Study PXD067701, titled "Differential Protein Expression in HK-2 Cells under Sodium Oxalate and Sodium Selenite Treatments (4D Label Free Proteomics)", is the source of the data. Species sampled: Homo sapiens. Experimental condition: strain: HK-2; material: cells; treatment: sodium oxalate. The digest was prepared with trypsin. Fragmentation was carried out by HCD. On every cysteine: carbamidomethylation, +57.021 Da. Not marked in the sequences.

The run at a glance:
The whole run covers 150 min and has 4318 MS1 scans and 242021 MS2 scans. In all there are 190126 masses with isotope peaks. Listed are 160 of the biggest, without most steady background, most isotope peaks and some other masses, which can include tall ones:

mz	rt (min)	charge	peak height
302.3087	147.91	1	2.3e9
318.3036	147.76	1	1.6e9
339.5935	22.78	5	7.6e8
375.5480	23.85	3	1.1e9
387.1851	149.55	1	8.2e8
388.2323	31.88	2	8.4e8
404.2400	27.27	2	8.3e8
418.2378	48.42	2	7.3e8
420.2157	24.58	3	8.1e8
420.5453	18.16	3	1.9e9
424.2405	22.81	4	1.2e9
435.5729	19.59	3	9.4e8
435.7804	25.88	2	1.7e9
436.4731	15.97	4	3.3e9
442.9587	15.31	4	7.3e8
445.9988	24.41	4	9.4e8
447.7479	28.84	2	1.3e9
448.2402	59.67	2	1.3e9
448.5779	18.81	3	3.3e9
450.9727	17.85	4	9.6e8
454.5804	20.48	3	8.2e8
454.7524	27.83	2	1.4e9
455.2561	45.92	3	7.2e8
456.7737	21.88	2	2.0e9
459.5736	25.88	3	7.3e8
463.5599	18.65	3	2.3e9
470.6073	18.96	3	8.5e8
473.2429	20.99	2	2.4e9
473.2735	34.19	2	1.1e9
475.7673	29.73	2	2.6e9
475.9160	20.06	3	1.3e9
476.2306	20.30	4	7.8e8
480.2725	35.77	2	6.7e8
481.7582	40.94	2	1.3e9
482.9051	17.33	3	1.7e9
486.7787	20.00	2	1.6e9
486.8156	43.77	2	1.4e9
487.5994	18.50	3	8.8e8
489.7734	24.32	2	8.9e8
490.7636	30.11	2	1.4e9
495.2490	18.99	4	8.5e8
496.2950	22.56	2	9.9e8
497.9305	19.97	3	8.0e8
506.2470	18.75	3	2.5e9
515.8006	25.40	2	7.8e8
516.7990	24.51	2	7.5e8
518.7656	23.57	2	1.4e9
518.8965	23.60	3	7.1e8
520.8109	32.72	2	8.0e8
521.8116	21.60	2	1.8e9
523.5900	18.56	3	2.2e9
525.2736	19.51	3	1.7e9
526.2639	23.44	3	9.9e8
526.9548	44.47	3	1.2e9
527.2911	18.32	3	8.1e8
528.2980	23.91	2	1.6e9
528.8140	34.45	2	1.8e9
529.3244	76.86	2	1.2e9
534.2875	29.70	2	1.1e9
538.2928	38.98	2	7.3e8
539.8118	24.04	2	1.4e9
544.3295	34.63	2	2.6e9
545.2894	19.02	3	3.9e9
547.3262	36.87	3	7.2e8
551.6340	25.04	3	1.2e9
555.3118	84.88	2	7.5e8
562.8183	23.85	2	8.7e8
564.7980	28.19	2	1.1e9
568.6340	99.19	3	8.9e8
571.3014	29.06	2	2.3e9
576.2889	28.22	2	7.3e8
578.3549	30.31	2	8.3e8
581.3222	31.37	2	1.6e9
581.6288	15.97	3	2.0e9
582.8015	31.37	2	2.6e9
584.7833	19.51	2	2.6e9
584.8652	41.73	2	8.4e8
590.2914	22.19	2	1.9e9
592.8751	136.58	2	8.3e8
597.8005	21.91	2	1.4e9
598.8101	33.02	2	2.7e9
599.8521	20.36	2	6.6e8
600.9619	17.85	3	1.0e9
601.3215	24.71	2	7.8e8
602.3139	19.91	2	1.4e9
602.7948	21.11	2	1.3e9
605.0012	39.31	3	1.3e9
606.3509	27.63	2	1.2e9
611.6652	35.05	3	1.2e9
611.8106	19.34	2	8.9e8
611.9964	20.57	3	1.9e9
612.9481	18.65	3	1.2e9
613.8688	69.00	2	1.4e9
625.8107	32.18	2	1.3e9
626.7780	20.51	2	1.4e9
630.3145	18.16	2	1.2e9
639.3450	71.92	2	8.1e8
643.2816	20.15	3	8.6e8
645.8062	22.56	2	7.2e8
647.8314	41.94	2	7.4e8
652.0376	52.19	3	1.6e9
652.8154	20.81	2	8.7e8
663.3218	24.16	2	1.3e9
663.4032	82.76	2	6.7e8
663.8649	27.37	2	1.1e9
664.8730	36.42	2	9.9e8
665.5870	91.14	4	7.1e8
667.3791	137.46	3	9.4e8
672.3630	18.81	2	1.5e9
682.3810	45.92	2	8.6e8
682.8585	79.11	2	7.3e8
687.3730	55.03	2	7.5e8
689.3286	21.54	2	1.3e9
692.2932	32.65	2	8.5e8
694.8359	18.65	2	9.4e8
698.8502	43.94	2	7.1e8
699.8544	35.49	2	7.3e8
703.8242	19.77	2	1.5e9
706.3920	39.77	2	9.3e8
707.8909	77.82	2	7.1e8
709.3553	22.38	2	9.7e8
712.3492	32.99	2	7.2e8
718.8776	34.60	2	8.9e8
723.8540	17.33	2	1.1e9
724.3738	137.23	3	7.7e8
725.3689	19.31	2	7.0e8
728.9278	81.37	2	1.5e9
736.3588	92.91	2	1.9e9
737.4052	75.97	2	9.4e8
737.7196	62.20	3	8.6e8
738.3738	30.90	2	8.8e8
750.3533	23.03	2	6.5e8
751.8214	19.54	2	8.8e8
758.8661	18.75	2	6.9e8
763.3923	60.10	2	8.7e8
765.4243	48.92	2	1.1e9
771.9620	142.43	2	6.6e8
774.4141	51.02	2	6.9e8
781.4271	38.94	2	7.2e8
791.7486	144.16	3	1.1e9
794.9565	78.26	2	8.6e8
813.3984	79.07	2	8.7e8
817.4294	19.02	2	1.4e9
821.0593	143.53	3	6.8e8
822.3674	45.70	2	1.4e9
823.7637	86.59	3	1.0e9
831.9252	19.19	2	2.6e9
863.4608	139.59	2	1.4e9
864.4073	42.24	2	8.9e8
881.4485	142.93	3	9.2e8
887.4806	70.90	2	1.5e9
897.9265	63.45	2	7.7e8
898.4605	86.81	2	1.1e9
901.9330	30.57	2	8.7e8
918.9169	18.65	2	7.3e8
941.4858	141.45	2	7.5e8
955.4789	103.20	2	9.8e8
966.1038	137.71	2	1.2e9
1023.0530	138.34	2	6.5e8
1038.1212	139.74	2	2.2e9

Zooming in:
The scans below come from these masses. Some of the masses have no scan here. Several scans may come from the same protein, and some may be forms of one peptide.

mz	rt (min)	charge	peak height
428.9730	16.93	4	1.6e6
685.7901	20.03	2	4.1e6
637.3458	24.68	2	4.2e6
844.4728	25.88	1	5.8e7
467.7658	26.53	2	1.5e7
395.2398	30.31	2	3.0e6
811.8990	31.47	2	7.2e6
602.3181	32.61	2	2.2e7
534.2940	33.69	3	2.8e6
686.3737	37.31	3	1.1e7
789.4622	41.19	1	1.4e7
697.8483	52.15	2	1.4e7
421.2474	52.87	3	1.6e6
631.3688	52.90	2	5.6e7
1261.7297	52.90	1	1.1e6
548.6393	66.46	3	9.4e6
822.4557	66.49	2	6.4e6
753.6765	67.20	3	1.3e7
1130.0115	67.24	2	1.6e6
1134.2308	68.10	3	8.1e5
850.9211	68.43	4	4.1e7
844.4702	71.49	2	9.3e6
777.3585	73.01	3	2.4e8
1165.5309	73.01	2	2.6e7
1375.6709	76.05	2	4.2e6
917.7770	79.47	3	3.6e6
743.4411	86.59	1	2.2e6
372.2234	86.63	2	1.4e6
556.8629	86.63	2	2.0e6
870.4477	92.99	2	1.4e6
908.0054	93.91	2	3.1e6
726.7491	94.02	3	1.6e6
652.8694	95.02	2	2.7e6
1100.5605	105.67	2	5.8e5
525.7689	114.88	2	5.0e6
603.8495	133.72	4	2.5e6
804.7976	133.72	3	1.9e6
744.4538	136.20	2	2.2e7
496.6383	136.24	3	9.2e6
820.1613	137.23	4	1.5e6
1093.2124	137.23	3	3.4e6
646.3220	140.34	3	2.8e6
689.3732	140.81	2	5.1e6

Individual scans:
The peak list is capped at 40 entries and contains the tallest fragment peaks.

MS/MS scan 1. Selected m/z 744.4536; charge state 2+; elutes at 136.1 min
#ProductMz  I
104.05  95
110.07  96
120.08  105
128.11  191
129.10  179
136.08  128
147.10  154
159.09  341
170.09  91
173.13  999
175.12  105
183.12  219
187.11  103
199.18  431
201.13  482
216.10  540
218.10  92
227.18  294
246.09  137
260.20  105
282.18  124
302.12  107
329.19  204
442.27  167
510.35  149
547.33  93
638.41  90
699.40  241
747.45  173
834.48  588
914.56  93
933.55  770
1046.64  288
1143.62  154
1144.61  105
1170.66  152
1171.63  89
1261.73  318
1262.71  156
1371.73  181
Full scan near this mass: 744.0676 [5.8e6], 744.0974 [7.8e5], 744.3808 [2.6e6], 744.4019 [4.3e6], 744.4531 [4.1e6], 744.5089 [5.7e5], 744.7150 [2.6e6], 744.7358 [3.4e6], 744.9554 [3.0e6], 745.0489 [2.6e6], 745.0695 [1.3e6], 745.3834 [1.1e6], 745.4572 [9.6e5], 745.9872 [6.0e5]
Fragment ions: y1 +R 175.12, y5 547.33, y7 +SI 747.45, y8 +S 834.48, y9 +V 933.55, y10 +I 1046.64, y12 +SQ 1261.73, b2 +LI 227.18, b4 +SQ 442.27, a2 199.18, ISQ internal 329.19
Top hit: LISQIVSSITASLR (0.99)
Source protein: Tubulin alpha-1B chain (TUBA1B, P68363) (or a close relative)

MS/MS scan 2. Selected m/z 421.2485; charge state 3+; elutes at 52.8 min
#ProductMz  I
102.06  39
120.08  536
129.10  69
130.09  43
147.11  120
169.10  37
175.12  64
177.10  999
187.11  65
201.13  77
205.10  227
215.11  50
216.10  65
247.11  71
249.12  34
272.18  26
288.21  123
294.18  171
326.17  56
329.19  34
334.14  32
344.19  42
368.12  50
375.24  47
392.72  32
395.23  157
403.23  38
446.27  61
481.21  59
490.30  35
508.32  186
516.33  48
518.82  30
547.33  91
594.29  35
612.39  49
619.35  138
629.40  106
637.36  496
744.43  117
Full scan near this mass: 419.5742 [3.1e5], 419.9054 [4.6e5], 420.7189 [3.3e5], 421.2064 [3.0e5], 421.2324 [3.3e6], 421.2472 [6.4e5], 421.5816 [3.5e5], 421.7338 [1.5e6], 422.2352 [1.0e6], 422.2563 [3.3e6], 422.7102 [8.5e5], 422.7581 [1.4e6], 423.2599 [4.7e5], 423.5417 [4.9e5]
Relative to scan 1, the neutral mass is about 226.17 Da lighter. The peaks in common include that scan's y1 and y5. Shifted by that mass: scan 1's b4 to 216.10 (b2 here).
Fragment ions: y1 +R 175.12, y2 +L 288.21, y3 +S 375.24, y4 +A 446.27, y5 +T 547.33, b2 +SQ 216.10, b3 +I 329.19
Top hit: SQIVSSITASLR (0.90)
Source protein: Tubulin alpha-1B chain (TUBA1B, P68363) (or a close relative)

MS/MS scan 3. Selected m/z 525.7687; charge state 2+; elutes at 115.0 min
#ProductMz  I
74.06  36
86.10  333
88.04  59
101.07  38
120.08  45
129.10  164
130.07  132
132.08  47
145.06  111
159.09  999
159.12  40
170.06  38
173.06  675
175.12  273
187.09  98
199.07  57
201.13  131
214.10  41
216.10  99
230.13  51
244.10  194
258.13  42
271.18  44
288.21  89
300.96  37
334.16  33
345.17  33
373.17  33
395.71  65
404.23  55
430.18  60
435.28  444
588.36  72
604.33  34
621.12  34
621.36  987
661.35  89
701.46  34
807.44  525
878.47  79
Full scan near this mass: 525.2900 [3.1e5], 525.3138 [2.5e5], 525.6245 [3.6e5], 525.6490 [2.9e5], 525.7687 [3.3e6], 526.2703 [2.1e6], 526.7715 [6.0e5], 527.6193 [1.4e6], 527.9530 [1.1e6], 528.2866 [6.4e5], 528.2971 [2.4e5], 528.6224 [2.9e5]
Fragment ions: y1 +R 175.12, y2 +L 288.21, y3 +F 435.28, y4 +W 621.36, y5 +W 807.44, y5^2+ 404.23, y6 +A 878.47, b2 +DG 173.06, b3 +A 244.10, b4 +W 430.18, y2-NH3 271.18, y4-NH3 604.33, y5-NH3^2+ 395.71, a1 88.04, a2 145.06, a3 216.10, AW-CO internal 230.13, AW internal 258.13, WW-CO internal 345.17, WW internal 373.17, imm(L/I) 86.10, imm(F) 120.08, imm(W) 159.09
Top hit: DGAWWFLR (0.99)
Source protein: Tubulointerstitial nephritis antigen-like (TINAGL1, Q9GZM7)

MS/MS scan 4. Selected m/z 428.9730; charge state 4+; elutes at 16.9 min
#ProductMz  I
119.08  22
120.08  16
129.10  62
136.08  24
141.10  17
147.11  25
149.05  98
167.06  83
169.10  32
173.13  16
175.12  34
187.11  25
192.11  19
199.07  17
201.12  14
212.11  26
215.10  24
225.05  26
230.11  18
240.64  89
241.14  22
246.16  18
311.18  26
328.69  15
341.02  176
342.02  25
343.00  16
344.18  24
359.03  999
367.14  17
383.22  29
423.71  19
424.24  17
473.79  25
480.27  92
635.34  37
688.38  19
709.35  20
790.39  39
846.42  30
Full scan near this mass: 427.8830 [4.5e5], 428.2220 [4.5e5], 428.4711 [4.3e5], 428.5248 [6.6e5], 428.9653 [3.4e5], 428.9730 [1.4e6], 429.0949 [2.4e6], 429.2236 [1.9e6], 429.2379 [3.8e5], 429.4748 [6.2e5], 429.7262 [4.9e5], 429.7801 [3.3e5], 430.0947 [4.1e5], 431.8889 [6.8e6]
Fragment ions: y1 +R 175.12, y2 +A 246.16, y3 +H 383.22, y3^2+ 192.11, y4 +P 480.27, y4^2+ 240.64, y6 +ND 709.35, y7 +H 846.42, y7^2+ 423.71, y11^2+ 635.34, b2 +VD 215.10, a2 187.11
Top hit: VDTQPNVLHNDPHAR (0.90)
Source protein: Glycoprotein-N-acetylgalactosamine 3-beta-galactosyltransferase 1 (C1GALT1, Q9NS00)

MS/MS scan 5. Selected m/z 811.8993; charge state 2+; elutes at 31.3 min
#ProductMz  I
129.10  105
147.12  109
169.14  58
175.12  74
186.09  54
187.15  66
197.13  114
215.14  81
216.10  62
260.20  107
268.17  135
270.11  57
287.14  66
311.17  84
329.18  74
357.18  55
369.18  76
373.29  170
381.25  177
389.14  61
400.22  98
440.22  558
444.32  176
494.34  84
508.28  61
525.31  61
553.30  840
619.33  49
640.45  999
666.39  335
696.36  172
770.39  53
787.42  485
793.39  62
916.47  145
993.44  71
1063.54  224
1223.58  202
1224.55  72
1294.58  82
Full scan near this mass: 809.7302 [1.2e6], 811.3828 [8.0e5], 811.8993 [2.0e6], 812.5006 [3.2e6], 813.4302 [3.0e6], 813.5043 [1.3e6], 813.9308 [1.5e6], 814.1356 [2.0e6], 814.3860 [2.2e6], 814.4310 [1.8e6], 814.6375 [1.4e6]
Fragment ions: y1 +K 147.12, y5 619.33, y7 +PA 787.42, y8 +E 916.47, y9 +F 1063.54, y10 +C 1223.58, b2 +IT 215.14, b3 +N 329.18, b4 +A 400.22, y1-H2O 129.10, y7-NH3 770.39, b2-H2O 197.13, b3-H2O 311.17, a2 187.15, TNA internal 287.14
Top hit: ITNACFEPANQMVK (0.99)
Source protein: Tubulin alpha-1B chain (TUBA1B, P68363) (or a close relative)

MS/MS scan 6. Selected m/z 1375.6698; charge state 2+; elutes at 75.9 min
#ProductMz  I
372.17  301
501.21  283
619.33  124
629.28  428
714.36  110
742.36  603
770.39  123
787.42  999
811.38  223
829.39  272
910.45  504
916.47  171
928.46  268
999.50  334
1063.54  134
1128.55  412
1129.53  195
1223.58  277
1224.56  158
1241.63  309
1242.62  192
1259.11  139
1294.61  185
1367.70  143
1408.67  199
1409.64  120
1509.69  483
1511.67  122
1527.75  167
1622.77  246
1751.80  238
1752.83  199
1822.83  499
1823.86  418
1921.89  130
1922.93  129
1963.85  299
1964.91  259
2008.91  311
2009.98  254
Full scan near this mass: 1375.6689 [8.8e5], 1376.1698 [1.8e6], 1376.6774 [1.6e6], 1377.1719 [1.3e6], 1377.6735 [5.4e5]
Compared with scan 5, this peptide measures about 1127.54 Da heavier. The peaks in common include scan 5's y5, y7, y8, y9 and y10. Shifted by that mass: scan 5's b4 to 1527.75 (b14 here).
Fragment ions: y5 619.33, y7 +PA 787.42, y8 +E 916.47, y9 +F 1063.54, y10 +C 1223.58, y11 +A 1294.61, y12 +N 1408.67, y13 +T 1509.69, y14 +I 1622.77, y15 +E 1751.80, b3 +AYH 372.17, b4 +E 501.21, b5 +Q 629.28, b6 +L 742.36, b7 +S 829.39, b8 +V 928.46, b9 +A 999.50, b10 +E 1128.55, b11 +I 1241.63, b14 +TNA 1527.75, y7-NH3 770.39, b7-H2O 811.38, b8-H2O 910.45, a6 714.36
Top hit: AYHEQLSVAEITNACFEPANQMVK (0.99)
Source protein: Tubulin alpha-1B chain (TUBA1B, P68363) (or a close relative)

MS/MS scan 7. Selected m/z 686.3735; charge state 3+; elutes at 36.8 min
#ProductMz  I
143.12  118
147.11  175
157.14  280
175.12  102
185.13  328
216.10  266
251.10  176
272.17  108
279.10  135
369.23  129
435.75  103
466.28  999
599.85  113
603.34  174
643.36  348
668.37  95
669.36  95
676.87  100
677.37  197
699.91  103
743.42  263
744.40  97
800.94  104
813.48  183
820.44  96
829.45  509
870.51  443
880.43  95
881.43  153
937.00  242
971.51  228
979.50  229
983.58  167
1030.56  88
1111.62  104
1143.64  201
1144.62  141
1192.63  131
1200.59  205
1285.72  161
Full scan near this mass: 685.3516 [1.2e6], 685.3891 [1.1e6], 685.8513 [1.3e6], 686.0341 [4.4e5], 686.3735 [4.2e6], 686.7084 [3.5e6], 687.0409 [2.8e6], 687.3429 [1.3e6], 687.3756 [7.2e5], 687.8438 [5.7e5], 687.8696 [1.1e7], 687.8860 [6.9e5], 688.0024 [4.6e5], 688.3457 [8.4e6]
Fragment ions: y1 +R 175.12, y3 +PP 369.23, y4 +P 466.28, y5 +H 603.34, y7 +PI 813.48, y8 +G 870.51, y8^2+ 435.75, y9 +L 983.58, y11^2+ +SQ 599.85, y12 +S 1285.72, y12^2+ 643.36, y13^2+ +I 699.91, y14^2+ +S 743.42, y15^2+ +D 800.94, y16^2+ +G 829.45, y18^2+ +SQ 937.00, b2 +LA 185.13, y16-H2O^2+ 820.44, a2 157.14, SQ internal 216.10
Top hit: LASQGDSISSQLGPIHPPPR (0.99)
Source protein: Far upstream element-binding protein 2 (KHSRP, Q92945)

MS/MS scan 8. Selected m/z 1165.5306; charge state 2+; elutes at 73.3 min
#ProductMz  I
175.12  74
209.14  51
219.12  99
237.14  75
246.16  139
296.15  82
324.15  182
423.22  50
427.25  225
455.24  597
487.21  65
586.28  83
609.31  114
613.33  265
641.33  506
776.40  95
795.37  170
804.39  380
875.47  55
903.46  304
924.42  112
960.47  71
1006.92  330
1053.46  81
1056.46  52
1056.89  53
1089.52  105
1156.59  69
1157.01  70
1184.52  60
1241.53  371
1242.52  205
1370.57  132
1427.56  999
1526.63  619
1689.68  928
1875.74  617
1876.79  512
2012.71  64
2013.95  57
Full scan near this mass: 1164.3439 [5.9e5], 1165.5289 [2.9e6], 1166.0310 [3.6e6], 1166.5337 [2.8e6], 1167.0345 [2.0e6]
Fragment ions: y1 +R 175.12, y2 +A 246.16, y5 +FSE 609.31, y7 +GE 795.37, y8 +E 924.42, y9 +E 1053.46, y11 +GM 1241.53, y12 +E 1370.57, y17^2+ 1006.92, y18^2+ +V 1056.46, b2 +AF 219.12, b4 +VH 455.24, b5 +W 641.33, b6 +Y 804.39, b7 +V 903.46, b8 +G 960.47, b9 +E 1089.52, a4 427.25, a5 613.33, a6 776.40, a7 875.47, precursor-NH3^2+ 1157.01, VH-CO internal 209.14, VH internal 237.14, HW-CO internal 296.15, HW internal 324.15, HWY internal 487.21, VHWY internal 586.28
Top hit: AFVHWYVGEGMEEGEFSEAR (0.99)
Source protein: Tubulin alpha-1B chain (TUBA1B, P68363) (or a close relative)

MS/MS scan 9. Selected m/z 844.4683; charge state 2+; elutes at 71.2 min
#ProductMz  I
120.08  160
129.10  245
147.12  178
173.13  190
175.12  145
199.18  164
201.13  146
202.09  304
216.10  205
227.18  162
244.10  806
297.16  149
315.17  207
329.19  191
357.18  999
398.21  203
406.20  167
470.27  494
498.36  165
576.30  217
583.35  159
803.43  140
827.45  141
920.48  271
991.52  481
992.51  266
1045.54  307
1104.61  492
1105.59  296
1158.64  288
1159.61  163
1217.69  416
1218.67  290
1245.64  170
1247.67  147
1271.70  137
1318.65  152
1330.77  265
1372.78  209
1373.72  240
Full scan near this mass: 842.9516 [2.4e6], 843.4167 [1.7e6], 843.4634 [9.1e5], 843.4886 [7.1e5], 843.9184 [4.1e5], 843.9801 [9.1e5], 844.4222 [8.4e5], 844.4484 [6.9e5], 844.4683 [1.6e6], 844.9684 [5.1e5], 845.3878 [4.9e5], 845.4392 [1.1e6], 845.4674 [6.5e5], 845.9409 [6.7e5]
Fragment ions: y1 +K 147.12, y8 920.48, y9 +A 991.52, y10 +L 1104.61, y11 +I 1217.69, y12 +I 1330.77, b2 +NE 244.10, b3 +I 357.18, b4 +I 470.27, b5 +I 583.35, y1-H2O 129.10, a2 216.10, a3 329.19, II-CO internal 199.18, II internal 227.18
Top hit: NEIIILANTTNTELK isolated at M+1 (0.80)
Source protein: Twinfilin-1 (TWF1, Q12792), if the peptide is right

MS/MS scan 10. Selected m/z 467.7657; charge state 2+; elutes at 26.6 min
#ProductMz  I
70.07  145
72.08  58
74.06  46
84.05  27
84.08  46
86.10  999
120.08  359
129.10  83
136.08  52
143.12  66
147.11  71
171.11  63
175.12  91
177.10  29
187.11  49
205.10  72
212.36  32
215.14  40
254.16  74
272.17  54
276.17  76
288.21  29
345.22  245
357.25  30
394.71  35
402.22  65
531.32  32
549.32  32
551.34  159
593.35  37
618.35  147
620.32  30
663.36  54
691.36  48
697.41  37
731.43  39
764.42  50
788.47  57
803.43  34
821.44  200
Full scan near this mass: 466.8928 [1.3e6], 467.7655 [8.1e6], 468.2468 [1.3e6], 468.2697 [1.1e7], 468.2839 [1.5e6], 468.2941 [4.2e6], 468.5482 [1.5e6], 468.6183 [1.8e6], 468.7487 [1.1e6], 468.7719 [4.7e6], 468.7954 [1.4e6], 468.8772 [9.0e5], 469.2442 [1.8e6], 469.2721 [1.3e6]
Fragment ions: y1 +R 175.12, y2 +L 288.21, y4 +NF 549.32, y5 +N 663.36, y6 +T 764.42, y7 +G 821.44, b2 +IG 171.11, b3 +T 272.17, y7-H2O 803.43, y7-H2O^2+ 402.22, b3-H2O 254.16, a2 143.12, imm(T) 74.06, imm(L/I) 86.10, imm(F) 120.08
Top hit: IGTNNFLR (0.99)
Source protein: Mitochondrial proton/calcium exchanger protein (LETM1, O95202)

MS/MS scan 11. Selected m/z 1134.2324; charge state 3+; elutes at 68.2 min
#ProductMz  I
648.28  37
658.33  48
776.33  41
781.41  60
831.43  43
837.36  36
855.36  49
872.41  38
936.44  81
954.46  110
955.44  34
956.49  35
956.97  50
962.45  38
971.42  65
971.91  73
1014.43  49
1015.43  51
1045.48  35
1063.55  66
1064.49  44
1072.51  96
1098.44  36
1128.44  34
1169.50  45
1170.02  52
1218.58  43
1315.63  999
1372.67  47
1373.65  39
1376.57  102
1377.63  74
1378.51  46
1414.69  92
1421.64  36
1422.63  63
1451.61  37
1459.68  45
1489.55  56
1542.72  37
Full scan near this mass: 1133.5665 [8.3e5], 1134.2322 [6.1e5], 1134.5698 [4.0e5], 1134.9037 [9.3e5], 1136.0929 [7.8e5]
Fragment ions: y5 648.28, y11 1376.57, y16^2+ 971.42, b10 1063.55, y24-H2O^2+ 1373.65, y27-NH3^2+ 1542.72
Top hit: VSIHSLGHMTPVLSPQNLLSCDTHQQQGCR (0.60)
Source protein: Tubulointerstitial nephritis antigen-like (TINAGL1, Q9GZM7), if the peptide is right

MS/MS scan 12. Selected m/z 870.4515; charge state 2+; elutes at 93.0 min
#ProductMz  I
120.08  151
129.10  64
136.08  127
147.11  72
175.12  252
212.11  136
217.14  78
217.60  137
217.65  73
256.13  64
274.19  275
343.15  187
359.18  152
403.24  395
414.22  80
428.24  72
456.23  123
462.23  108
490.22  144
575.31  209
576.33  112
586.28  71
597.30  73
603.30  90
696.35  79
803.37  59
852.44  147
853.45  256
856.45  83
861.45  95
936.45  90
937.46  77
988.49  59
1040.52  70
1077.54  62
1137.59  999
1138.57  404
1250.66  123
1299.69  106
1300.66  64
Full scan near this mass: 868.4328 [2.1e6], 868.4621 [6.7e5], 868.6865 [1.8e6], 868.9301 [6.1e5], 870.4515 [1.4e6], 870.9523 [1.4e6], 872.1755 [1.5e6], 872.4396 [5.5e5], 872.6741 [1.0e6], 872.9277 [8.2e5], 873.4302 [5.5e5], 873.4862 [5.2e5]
Fragment ions: y1 +K 147.11, y5 576.33, y7 +FE 852.44, y9 +ST 1040.52, y10 +P 1137.59, y11 +L 1250.66, b3 +FPN 359.18, b4 +M 490.22, b5 +L 603.30, y1-H2O 129.10, b5-NH3 586.28, a2 217.14, a5 575.31, precursor-H2O^2+ 861.45, PNM internal 343.15, PNML internal 456.23, imm(F) 120.08
Top hit: FPNMLPSTFETQSLK (0.99)
Source protein: Mitochondrial proton/calcium exchanger protein (LETM1, O95202)

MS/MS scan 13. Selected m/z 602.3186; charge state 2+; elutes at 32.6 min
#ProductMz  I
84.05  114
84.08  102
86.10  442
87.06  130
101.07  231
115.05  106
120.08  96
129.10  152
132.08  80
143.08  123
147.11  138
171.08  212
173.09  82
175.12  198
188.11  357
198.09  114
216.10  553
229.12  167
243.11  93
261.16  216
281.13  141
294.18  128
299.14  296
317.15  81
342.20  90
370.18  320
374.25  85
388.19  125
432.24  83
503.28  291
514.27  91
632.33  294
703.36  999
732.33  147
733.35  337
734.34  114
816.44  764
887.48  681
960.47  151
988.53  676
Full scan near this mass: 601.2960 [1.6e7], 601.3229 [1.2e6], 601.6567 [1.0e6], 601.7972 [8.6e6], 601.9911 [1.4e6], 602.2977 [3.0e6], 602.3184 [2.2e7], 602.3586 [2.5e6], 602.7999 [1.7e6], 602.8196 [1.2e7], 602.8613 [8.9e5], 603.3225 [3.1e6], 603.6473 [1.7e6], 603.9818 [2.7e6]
Fragment ions: y1 +R 175.12, y3 +WA 432.24, y4 +A 503.28, y5 +E 632.33, y6 +A 703.36, y7 +I 816.44, y8 +A 887.48, y9 +T 988.53, b2 +NT 216.10, b3 +T 317.15, b4 +A 388.19, b2-H2O 198.09, b3-H2O 299.14, b4-H2O 370.18, a1 87.06, a2 188.11, TA internal 173.09, imm(E-H2O) 84.05, imm(L/I) 86.10
Top hit: NTTAIAEAWAR (0.99)
Source protein: Tubulin alpha-1B chain (TUBA1B, P68363) (or a close relative)

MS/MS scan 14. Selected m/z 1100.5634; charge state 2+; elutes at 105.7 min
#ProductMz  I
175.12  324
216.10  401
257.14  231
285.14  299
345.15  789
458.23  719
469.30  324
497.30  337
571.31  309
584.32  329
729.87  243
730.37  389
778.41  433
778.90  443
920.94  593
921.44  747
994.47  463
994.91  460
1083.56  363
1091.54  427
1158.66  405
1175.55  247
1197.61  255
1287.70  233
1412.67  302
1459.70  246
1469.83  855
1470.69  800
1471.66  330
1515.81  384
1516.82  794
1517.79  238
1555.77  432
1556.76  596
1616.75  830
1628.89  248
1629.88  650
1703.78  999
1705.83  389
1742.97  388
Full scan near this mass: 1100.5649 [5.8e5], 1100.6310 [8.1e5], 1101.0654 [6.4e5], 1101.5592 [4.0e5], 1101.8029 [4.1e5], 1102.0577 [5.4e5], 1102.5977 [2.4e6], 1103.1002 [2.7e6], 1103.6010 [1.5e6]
Fragment ions: y1 +R 175.12, y11 1197.61, y14 +GGT 1412.67, y16 +FG 1616.75, y17 +S 1703.78, y18^2+ +H 920.94, y19^2+ +F 994.47, b4 497.30, b5 +S 584.32, a4 469.30, precursor-H2O^2+ 1091.54, GGT internal 216.10, y18^2+ isotope 921.44
Top hit: LVFHSFGGGTGSGFTSLLMER (0.90)
Source protein: Tubulin alpha-1B chain (TUBA1B, P68363) (or a close relative)

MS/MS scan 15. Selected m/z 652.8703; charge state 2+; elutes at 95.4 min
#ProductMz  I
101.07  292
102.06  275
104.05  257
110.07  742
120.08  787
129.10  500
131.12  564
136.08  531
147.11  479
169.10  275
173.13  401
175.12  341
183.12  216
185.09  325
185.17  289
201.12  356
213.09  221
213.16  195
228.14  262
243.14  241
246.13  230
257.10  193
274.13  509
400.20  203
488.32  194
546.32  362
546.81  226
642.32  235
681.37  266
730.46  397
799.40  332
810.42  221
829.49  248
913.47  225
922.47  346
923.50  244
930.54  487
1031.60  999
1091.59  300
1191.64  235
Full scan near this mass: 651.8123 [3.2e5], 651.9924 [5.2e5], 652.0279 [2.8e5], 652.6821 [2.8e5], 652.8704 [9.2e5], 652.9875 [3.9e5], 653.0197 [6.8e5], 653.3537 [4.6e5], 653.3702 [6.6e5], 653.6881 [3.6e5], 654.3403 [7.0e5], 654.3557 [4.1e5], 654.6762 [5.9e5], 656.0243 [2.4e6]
Fragment ions: y1 +K 147.11, y4 +LLD 488.32, y6 +LE 730.46, y7 +V 829.49, y8 +T 930.54, y9 +T 1031.60, y10 +C 1191.64, b2 +IC 274.13, y1-H2O 129.10, b7-H2O 799.40, a2 246.13, imm(E) 102.06
Top hit: ICTTVLELLDK (0.99)
Source protein: 14-3-3 protein theta (YWHAQ, P27348)

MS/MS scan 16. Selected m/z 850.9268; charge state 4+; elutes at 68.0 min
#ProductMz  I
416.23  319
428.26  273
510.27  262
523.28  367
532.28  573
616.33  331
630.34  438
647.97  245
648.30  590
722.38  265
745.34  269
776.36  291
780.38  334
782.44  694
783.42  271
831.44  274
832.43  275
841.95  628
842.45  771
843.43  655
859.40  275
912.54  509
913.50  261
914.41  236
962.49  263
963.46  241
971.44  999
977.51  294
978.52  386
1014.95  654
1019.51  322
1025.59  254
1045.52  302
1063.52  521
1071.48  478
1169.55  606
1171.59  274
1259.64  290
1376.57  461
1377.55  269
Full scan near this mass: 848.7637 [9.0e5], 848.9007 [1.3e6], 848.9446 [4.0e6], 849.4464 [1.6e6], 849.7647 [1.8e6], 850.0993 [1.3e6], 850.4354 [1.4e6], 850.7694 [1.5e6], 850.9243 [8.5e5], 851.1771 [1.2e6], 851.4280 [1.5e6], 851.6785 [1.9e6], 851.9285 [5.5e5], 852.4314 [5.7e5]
Fragment ions: y5 648.30, y6 +Q 776.36, y11 1376.57, y16^2+ 971.44, y16^3+ 647.97, y17^2+ +S 1014.95, y18^2+ +L 1071.48, y20^2+ +PV 1169.55, b8 831.44, b8^2+ 416.23, b9 +M 962.49, b10 +T 1063.52, b10^2+ 532.28, b12 +PV 1259.64, b12^2+ 630.34, y15-NH3^2+ 914.41, b10-H2O 1045.52, b10-H2O^2+ 523.28
Top hit: VSIHSLGHMTPVLSPQNLLSCDTHQQQGCR (0.90)
Source protein: Tubulointerstitial nephritis antigen-like (TINAGL1, Q9GZM7)

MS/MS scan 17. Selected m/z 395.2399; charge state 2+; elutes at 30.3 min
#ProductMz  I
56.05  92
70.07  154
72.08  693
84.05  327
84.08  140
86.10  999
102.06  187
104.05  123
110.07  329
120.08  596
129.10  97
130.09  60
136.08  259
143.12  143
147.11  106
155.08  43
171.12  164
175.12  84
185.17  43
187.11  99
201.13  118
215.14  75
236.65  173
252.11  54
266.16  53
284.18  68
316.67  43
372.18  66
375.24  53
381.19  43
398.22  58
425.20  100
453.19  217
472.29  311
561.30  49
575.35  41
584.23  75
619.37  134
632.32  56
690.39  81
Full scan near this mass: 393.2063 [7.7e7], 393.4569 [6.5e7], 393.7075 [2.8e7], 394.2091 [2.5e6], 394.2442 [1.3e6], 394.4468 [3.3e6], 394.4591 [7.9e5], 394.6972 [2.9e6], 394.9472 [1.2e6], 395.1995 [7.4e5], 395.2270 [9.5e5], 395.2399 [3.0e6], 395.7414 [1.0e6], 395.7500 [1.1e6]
Fragment ions: y1 +R 175.12, y3 +IS 375.24, y4 +P 472.29, y4^2+ 236.65, y5 +F 619.37, b2 +VA 171.12, a2 143.12, IS internal 201.13, imm(P) 70.07, imm(V) 72.08, imm(L/I) 86.10, imm(F) 120.08
Top hit: VAFPISR (0.98)
Source protein: Twinfilin-1 (TWF1, Q12792)

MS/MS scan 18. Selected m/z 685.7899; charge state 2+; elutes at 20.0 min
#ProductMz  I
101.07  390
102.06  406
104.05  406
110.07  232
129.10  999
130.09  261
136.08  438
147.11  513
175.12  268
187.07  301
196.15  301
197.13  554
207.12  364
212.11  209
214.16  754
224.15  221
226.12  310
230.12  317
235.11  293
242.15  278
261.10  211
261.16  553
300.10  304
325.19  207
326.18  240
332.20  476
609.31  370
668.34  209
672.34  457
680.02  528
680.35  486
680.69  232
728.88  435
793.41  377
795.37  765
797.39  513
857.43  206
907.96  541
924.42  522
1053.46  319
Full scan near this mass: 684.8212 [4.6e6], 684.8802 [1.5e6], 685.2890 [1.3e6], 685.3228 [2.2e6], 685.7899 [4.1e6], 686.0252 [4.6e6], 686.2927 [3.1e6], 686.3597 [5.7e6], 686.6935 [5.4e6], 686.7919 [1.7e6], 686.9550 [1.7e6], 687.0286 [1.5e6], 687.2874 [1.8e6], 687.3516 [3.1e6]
Against scan 8, the neutral mass is about 959.48 Da lighter. The peaks in common include that scan's y1, y5, y7, y8 and y9.
Fragment ions: y1 +R 175.12, y5 609.31, y7 +GE 795.37, y8 +E 924.42, y9 +E 1053.46, b2 +EG 187.07, b3-H2O 300.10, a1 102.06, imm(M) 104.05
Top hit: EGMEEGEFSEAR (0.99)
Source protein: Tubulin alpha-1B chain (TUBA1B, P68363) (or a close relative)

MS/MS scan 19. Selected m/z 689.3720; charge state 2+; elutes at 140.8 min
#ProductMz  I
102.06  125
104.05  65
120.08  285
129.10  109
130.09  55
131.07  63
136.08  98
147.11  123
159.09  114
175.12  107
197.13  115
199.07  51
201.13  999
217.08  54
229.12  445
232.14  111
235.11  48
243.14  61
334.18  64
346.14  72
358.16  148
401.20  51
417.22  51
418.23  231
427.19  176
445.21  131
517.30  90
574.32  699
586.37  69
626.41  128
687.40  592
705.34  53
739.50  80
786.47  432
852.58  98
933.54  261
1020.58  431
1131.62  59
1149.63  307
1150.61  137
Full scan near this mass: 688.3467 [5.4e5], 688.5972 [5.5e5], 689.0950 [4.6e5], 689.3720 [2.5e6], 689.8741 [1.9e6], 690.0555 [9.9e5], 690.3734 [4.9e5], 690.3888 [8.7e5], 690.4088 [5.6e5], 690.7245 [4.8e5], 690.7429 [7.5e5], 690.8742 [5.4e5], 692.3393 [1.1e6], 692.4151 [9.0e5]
Fragment ions: y1 +R 175.12, y2 +G 232.14, y3 +W 418.23, y4 +V 517.30, y5 +G 574.32, y6 +L 687.40, y7 +V 786.47, y8 +F 933.54, y9 +S 1020.58, y10 +E 1149.63, b2 +DI 229.12, b3 +E 358.16, y3-NH3 401.20, y10-H2O 1131.62, b4-H2O 427.19, a2 201.13, ES-H2O internal 199.07, ES internal 217.08, SF internal 235.11, IE internal 243.14, SFV internal 334.18, imm(E) 102.06, imm(F) 120.08, imm(W) 159.09
Top hit: DIESFVLGVWGR (0.99)
Source protein: Tubulointerstitial nephritis antigen-like (TINAGL1, Q9GZM7)

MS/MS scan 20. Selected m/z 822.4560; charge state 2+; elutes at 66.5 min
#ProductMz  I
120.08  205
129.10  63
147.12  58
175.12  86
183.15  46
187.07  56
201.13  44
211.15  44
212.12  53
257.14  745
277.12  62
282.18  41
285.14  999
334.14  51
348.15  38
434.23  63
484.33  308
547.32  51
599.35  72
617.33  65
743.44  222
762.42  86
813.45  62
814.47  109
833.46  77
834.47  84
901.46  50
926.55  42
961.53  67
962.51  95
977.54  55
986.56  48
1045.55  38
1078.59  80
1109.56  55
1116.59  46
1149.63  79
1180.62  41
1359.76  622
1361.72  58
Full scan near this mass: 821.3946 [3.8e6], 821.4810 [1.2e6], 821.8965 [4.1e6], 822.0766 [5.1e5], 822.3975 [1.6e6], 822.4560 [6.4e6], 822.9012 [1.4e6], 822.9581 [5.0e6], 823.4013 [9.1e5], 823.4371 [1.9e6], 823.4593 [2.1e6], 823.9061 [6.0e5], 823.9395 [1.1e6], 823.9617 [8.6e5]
Fragment ions: y1 +K 147.12, y4 +SAE 434.23, y7 +PVI 743.44, y8 +A 814.47, y9 +Y 977.54, y10 +T 1078.59, y11 +A 1149.63, y13 +PL 1359.76, b2 +HF 285.14, b8 901.46, y1-H2O 129.10, a2 257.14, precursor-H2O^2+ 813.45, PL-CO internal 183.15, IS internal 201.13, PL internal 211.15, PLA internal 282.18, PLATYA internal 617.33, imm(F) 120.08
Top hit: HFPLATYAPVISAEK (0.99)
Source protein: Tubulin alpha-1B chain (TUBA1B, P68363) (or a close relative)

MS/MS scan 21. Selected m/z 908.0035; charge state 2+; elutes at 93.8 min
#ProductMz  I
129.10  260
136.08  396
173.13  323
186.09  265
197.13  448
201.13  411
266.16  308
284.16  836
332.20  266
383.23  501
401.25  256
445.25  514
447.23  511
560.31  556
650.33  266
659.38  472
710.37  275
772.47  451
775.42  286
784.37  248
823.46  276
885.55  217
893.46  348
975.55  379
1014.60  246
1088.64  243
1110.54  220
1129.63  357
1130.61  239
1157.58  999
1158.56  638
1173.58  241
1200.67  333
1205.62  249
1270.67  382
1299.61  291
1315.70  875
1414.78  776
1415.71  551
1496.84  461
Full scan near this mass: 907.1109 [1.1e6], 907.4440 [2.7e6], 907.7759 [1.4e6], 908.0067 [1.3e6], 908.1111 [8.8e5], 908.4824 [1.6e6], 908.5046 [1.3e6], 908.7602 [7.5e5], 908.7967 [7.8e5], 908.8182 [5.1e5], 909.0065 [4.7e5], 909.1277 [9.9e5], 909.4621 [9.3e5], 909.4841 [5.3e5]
Fragment ions: y3 +QGK 332.20, y4 +D 447.23, y5 +L 560.31, y6 +V 659.38, y7 +I 772.47, y8 +I 885.55, y9 +E 1014.60, y10 +D 1129.63, y11 +A 1200.67, y12 +D 1315.70, y13 +V 1414.78, b2 +LS 201.13, y1-H2O 129.10, b3-H2O 284.16, b4-H2O 383.23, a2 173.13
Top hit: LSTVVDADEIIVLDQGK (0.99)
Source protein: Iron-sulfur clusters transporter ABCB7, mitochondrial (ABCB7, O75027)

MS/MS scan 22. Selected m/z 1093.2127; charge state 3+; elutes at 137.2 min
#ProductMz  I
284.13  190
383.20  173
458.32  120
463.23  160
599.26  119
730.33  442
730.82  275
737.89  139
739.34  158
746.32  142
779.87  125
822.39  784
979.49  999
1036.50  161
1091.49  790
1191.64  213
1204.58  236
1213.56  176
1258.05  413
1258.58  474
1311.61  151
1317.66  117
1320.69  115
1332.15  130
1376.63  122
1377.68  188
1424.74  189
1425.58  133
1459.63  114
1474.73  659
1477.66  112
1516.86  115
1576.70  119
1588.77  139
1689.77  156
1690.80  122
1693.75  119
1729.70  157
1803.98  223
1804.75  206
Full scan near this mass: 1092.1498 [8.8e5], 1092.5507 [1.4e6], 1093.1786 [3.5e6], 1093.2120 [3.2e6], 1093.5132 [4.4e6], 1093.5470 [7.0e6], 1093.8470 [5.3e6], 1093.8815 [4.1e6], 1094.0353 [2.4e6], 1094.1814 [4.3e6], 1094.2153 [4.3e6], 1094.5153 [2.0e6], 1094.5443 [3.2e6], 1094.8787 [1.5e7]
Fragment ions: y9 979.49, y11 +VL 1191.64, y12 +E 1320.69, y13 +G 1377.68, y14 +P 1474.73, y15 +N 1588.77, b13 1477.66, b14 +V 1576.70, b15 +L 1689.77, b13-H2O 1459.63, b13-H2O^2+ 730.33, b13-NH3^2+ 730.82, b14-H2O^2+ 779.87
Top hit: PSSSVMNMHEIYTVLNPGEVLPTAFEASEK (0.90)
Source protein: Tubulointerstitial nephritis antigen-like (TINAGL1, Q9GZM7)

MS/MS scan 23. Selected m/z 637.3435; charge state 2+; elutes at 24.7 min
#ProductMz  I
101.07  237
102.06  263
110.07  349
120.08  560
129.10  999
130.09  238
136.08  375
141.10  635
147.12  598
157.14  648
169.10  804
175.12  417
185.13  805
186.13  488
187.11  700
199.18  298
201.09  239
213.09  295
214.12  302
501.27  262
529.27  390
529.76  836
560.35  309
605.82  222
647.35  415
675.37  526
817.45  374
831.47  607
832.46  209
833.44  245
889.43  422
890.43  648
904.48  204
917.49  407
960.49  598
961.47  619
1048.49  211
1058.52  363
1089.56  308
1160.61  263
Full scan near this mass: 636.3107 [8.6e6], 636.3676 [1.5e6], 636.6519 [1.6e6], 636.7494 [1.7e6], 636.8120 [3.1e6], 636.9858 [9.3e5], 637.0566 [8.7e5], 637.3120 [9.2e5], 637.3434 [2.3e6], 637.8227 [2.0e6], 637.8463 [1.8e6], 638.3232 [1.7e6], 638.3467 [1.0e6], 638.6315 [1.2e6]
Fragment ions: y1 +K 147.12, y5 560.35, y6 +D 675.37, y8 +GV 831.47, y10 +EE 1089.56, y11 +A 1160.61, b2 +IA 185.13, y1-H2O 129.10, y1-NH3 130.09, a2 157.14, imm(E) 102.06
Top hit: IAEEGVDSLNVK (0.99)
Source protein: Mitochondrial proton/calcium exchanger protein (LETM1, O95202)

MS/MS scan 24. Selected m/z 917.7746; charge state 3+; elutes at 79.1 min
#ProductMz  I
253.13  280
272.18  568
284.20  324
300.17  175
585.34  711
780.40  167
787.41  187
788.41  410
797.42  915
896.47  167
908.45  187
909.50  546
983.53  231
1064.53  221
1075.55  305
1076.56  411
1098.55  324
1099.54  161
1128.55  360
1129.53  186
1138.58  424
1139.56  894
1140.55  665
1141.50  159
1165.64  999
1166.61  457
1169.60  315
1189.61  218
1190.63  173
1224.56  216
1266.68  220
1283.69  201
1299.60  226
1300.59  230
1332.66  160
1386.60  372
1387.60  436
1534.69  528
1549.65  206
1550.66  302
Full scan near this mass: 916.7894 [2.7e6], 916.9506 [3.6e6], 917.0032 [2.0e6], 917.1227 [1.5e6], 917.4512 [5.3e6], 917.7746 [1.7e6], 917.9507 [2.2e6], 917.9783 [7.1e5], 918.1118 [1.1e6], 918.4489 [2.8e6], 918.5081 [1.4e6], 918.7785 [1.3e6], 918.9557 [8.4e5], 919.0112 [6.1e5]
Fragment ions: none made
Top hit: unassigned

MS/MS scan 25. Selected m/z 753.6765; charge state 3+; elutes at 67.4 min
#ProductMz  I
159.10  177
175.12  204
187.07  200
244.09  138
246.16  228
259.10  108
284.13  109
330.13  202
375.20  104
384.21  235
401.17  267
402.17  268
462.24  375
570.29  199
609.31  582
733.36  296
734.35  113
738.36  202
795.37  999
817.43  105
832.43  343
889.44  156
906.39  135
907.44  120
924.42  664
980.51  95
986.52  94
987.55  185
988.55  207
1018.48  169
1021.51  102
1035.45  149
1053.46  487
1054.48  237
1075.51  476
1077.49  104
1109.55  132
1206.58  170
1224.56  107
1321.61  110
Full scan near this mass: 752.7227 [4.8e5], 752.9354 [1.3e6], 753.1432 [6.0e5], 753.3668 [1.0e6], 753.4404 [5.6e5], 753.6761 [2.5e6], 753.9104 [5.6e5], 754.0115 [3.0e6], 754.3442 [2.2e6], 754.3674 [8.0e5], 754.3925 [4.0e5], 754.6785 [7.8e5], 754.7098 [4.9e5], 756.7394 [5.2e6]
Against scan 8, this peptide measures about 71.04 Da lighter. The peaks in common include that scan's y1, y2, y5, y7, y8 and y9. Moved by the same mass: that scan's b4 to 384.21 (b3 here), b5 to 570.29 (b4 here), b6 to 733.36 (b5 here), b7 to 832.43 (b6 here), b8 to 889.44 (b7 here).
Fragment ions: y1 +R 175.12, y2 +A 246.16, y3 +E 375.20, y4 +S 462.24, y5 +F 609.31, y6 +E 738.36, y7 +G 795.37, y8 +E 924.42, y9 +E 1053.46, b3 +FVH 384.21, b4 +W 570.29, b5 +Y 733.36, b6 +V 832.43, b7 +G 889.44, b8 +E 1018.48, b9 +G 1075.51, y9-H2O 1035.45, GE internal 187.07, GEG internal 244.09, EE internal 259.10, imm(W) 159.10
Top hit: FVHWYVGEGMEEGEFSEAR (0.99)
Source protein: Tubulin alpha-1B chain (TUBA1B, P68363) (or a close relative)

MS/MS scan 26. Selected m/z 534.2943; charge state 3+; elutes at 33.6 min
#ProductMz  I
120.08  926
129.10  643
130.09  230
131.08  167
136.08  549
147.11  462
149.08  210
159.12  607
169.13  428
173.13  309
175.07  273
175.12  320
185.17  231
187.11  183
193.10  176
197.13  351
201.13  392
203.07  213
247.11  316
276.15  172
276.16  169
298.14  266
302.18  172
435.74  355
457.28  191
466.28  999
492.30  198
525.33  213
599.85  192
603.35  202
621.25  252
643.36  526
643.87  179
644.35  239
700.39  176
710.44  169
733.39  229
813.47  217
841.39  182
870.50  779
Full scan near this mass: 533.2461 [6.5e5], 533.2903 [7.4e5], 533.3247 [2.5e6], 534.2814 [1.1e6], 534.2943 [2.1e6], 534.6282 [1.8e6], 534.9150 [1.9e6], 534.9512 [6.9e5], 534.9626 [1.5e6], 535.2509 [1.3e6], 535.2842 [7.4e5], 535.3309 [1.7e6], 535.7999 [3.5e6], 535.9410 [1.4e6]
Relative to scan 7, this peptide measures about 456.24 Da lighter. Recurring here: scan 7's y1, y4, y5, y7, y8, y11^2+ and y12^2+.
Fragment ions: y1 +R 175.12, y4 +PPP 466.28, y5 +H 603.35, y5^2+ 302.18, y7 +PI 813.47, y8 +G 870.50, y9^2+ +L 492.30, y11^2+ +SQ 599.85, y12^2+ +S 643.36, b2 +DS 203.07, b3-H2O 298.14, a2 175.07
Top hit: DSISSQLGPIHPPPR (0.99)
Source protein: Far upstream element-binding protein 2 (KHSRP, Q92945)

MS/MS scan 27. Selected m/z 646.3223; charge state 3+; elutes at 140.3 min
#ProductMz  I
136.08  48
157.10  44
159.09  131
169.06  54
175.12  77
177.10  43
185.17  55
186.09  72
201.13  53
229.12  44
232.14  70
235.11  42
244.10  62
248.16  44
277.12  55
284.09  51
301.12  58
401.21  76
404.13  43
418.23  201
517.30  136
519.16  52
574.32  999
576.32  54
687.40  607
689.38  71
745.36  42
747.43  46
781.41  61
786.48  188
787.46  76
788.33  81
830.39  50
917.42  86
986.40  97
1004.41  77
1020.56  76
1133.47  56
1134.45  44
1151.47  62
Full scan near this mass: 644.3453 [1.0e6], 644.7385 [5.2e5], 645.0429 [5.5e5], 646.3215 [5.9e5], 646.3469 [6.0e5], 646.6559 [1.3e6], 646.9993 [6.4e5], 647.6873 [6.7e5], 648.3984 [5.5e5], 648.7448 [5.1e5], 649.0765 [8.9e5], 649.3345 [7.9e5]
Relative to scan 19, this peptide measures about 559.22 Da heavier. Recurring here: that scan's y1, y2, y3, y4, y5, y6 and y7. Shifted by that mass: that scan's b2 to 788.33 (b7 here).
Fragment ions: y1 +R 175.12, y2 +G 232.14, y3 +W 418.23, y4 +V 517.30, y5 +G 574.32, y6 +L 687.40, y7 +V 786.48, y12^2+ 689.38, b2 +GV 157.10, b7 788.33, b9 +ES 1004.41, y3-NH3 401.21, b9-H2O 986.40, b10-H2O 1133.47, b10-NH3 1134.45, DI-CO internal 201.13, DI internal 229.12, SF internal 235.11, NE internal 244.10, NECD internal 519.16, imm(W) 159.09
Top hit: GVNECDIESFVLGVWGR (0.99)
Source protein: Tubulointerstitial nephritis antigen-like (TINAGL1, Q9GZM7)

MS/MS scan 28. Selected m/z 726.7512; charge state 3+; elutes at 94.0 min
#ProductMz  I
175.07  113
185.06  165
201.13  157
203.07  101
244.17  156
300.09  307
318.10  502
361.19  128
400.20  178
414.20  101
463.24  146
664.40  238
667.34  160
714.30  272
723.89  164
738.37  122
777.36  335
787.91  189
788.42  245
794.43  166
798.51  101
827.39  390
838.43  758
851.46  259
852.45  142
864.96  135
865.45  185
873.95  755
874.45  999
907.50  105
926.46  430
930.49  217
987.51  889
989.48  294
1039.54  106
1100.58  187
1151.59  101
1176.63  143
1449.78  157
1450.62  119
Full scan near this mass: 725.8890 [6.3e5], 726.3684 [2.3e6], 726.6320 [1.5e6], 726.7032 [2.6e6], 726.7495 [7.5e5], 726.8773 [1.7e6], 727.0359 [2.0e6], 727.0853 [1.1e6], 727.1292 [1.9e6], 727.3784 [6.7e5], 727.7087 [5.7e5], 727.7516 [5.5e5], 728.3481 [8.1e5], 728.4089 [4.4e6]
Fragment ions: y2 +PK 244.17, y13^2+ 664.40, b7 738.37, b8 +I 851.46
Top hit: IAPSHTMIPPATYSVALLAPK (0.60)
Source protein: Biorientation of chromosomes in cell division protein 1-like 1 (BOD1L1, Q8NFC6), if the peptide is right

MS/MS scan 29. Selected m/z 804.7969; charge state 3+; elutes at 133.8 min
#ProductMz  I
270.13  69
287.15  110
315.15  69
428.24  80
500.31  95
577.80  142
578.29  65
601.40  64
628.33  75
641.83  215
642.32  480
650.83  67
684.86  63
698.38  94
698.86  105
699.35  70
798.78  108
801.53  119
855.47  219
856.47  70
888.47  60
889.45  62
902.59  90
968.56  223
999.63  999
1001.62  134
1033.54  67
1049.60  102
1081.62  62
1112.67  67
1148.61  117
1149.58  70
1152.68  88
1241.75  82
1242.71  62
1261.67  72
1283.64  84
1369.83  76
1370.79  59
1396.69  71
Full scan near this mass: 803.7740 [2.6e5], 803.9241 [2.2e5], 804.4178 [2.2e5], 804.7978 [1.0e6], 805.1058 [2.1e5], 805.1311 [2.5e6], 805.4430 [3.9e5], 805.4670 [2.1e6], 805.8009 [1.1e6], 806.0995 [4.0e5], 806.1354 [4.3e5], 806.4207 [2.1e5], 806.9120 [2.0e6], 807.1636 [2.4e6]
Fragment ions: y5 601.40, y7 +SL 801.53, y8 +T 902.59, y9 +P 999.63, y9^2+ 500.31, y11 +EI 1241.75, y12 +Q 1369.83, y18^2+ 1049.60, b2 +QW 315.15, b10^2+ 650.83, b7-H2O 888.47, b7-NH3 889.45, b9-NH3^2+ 577.80, b10-NH3 1283.64, b10-H2O^2+ 641.83, b10-NH3^2+ 642.32, b11-NH3 1396.69, b11-H2O^2+ 698.38, b11-NH3^2+ 698.86, a2 287.15, precursor-H2O^3+ 798.78
Top hit: QWLDLHLHQEIPTSLLILSR (0.90)
Source protein: Mitochondrial proton/calcium exchanger protein (LETM1, O95202)

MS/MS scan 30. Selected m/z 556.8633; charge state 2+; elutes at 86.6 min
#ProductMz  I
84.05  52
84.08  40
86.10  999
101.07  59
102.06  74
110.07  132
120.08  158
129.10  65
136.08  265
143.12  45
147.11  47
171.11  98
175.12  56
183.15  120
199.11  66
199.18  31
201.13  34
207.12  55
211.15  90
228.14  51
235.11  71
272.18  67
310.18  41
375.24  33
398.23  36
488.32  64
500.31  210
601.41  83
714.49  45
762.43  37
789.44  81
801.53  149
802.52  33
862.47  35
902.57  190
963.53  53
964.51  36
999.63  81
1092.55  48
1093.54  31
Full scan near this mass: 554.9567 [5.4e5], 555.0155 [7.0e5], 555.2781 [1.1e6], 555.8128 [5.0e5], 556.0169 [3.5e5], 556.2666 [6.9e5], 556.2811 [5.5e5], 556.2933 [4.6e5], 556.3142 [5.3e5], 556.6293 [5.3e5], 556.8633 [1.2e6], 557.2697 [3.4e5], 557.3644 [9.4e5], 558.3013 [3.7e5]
Against scan 29, this peptide measures about 1299.66 Da lighter. The peaks in common include scan 29's y5, y7, y8, y9 and y9^2+.
Fragment ions: y1 +R 175.12, y3 +LS 375.24, y4 +I 488.32, y5 +L 601.41, y6 +L 714.49, y7 +S 801.53, y8 +T 902.57, y9 +P 999.63, y9^2+ 500.31, b2 +IP 211.15, a2 183.15, PT-CO internal 171.11, PT internal 199.11, imm(L/I) 86.10
Top hit: IPTSLLILSR (0.99)
Source protein: Mitochondrial proton/calcium exchanger protein (LETM1, O95202)

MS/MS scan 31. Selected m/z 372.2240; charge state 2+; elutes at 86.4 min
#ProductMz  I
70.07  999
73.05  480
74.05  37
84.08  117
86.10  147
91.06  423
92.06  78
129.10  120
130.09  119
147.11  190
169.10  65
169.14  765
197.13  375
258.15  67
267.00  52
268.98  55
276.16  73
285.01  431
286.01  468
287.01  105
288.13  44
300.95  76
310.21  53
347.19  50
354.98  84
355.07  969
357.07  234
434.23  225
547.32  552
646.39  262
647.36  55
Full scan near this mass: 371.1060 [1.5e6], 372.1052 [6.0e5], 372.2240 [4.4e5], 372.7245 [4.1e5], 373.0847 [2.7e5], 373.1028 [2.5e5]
Fragment ions: y1 +K 147.11, y2 +E 276.16, y3 +A 347.19, y4 +S 434.23, y5 +I 547.32, y6 +V 646.39, b2 +PV 197.13, b3 +I 310.21, y1-H2O 129.10, y1-NH3 130.09, y2-H2O 258.15, a2 169.14, imm(P) 70.07, imm(K-NH3) 84.08, imm(L/I) 86.10
Top hit: PVISAEK (0.99)
Source protein: Tubulin alpha-1B chain (TUBA1B, P68363) (or a close relative)

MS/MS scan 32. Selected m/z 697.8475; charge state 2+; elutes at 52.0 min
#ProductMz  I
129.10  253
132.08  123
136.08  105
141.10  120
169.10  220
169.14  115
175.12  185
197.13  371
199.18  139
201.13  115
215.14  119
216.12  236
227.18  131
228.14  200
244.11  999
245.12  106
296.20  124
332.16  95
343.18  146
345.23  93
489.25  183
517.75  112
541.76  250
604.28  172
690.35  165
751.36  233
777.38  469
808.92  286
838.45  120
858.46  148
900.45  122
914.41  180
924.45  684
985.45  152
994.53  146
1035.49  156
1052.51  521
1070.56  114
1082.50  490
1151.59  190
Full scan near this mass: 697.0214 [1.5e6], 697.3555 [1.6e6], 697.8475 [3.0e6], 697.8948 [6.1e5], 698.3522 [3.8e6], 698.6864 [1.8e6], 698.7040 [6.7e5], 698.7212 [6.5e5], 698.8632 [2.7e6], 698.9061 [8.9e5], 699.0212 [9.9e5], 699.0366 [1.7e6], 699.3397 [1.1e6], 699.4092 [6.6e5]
Fragment ions: y1 +R 175.12, y3 +GL 345.23, y6 +SEE 690.35, y7 +S 777.38, y8 +F 924.45, y9 +Q 1052.51, y10 +V 1151.59, b2 +GW 244.11, b3 +V 343.18, y9-NH3 1035.49, y9-H2O^2+ 517.75, a2 216.12, VQ internal 228.14
Top hit: GWVQFSSEEGLR (0.99)
Source protein: SRA stem-loop-interacting RNA-binding protein, mitochondrial (SLIRP, Q9GZT3)

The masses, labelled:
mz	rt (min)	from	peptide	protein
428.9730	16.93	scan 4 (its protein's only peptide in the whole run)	VDTQPNVLHNDPHAR	C1GALT1 (rests on one peptide)
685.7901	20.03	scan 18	EGMEEGEFSEAR	TUBA1B (or a close relative)
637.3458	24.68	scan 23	IAEEGVDSLNVK	LETM1
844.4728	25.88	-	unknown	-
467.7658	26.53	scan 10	IGTNNFLR	LETM1
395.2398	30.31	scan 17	VAFPISR	TWF1
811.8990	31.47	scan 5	ITNACFEPANQMVK	TUBA1B (or a close relative)
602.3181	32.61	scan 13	NTTAIAEAWAR	TUBA1B (or a close relative)
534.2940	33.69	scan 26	DSISSQLGPIHPPPR	KHSRP
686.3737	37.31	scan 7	LASQGDSISSQLGPIHPPPR	KHSRP
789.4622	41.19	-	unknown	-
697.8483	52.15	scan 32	GWVQFSSEEGLR	SLIRP
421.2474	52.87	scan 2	SQIVSSITASLR	TUBA1B (or a close relative)
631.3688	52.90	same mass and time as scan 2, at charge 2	SQIVSSITASLR	TUBA1B (or a close relative)
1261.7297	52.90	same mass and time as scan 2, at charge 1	SQIVSSITASLR	TUBA1B (or a close relative)
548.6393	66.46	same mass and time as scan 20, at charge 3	HFPLATYAPVISAEK	TUBA1B (or a close relative)
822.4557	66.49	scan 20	HFPLATYAPVISAEK	TUBA1B (or a close relative)
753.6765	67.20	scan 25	FVHWYVGEGMEEGEFSEAR	TUBA1B (or a close relative)
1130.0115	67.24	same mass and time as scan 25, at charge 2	FVHWYVGEGMEEGEFSEAR	TUBA1B (or a close relative)
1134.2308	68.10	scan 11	VSIHSLGHMTPVLSPQNLLSCDTHQQQGCR (uncertain)	TINAGL1, if the peptide is right
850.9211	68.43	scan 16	VSIHSLGHMTPVLSPQNLLSCDTHQQQGCR	TINAGL1
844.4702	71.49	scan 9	NEIIILANTTNTELK isolated at M+1 (uncertain)	TWF1, if the peptide is right
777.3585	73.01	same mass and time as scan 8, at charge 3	AFVHWYVGEGMEEGEFSEAR	TUBA1B (or a close relative)
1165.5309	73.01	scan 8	AFVHWYVGEGMEEGEFSEAR	TUBA1B (or a close relative)
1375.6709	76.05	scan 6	AYHEQLSVAEITNACFEPANQMVK	TUBA1B (or a close relative)
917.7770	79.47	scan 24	unknown	-
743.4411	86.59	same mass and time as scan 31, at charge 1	PVISAEK	TUBA1B (or a close relative)
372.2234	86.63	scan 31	PVISAEK	TUBA1B (or a close relative)
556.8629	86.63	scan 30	IPTSLLILSR	LETM1
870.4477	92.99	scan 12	FPNMLPSTFETQSLK	LETM1
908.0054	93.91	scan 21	LSTVVDADEIIVLDQGK	ABCB7
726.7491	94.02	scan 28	IAPSHTMIPPATYSVALLAPK (uncertain)	BOD1L1, if the peptide is right
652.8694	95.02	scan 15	ICTTVLELLDK	YWHAQ
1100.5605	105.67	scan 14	LVFHSFGGGTGSGFTSLLMER	TUBA1B (or a close relative)
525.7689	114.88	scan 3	DGAWWFLR	TINAGL1
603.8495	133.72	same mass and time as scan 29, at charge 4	QWLDLHLHQEIPTSLLILSR	LETM1
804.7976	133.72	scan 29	QWLDLHLHQEIPTSLLILSR	LETM1
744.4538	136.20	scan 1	LISQIVSSITASLR	TUBA1B (or a close relative)
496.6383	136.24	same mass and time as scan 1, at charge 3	LISQIVSSITASLR	TUBA1B (or a close relative)
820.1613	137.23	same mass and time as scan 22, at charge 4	PSSSVMNMHEIYTVLNPGEVLPTAFEASEK	TINAGL1
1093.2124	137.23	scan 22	PSSSVMNMHEIYTVLNPGEVLPTAFEASEK	TINAGL1
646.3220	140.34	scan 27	GVNECDIESFVLGVWGR	TINAGL1
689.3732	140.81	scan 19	DIESFVLGVWGR	TINAGL1

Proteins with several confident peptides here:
- Scans 1, 2, 5, 6, 8, 13, 14, 18, 20, 25 and 31: 11 peptides of Tubulin alpha-1B chain (TUBA1B, P68363). These scans cover residues 136-156, 230-243, 266-304, 380-390 and 403-422 of its 451 residues. Each could also come from a close relative.
- Scans 3, 16, 19, 22 and 27: 5 peptides of Tubulointerstitial nephritis antigen-like (TINAGL1, Q9GZM7). These scans cover residues 183-212, 242-271, 276-283 and 442-458 of its 467 residues. Scan 11 may belong here too.
- Scans 7 and 26: 2 peptides of Far upstream element-binding protein 2 (KHSRP, Q92945). These scans cover residues 123-142 of its 711 residues.
- Scans 10, 12, 23, 29 and 30: 5 peptides of Mitochondrial proton/calcium exchanger protein (LETM1, O95202). These scans cover residues 232-246, 338-345, 362-373 and 400-419 of its 739 residues.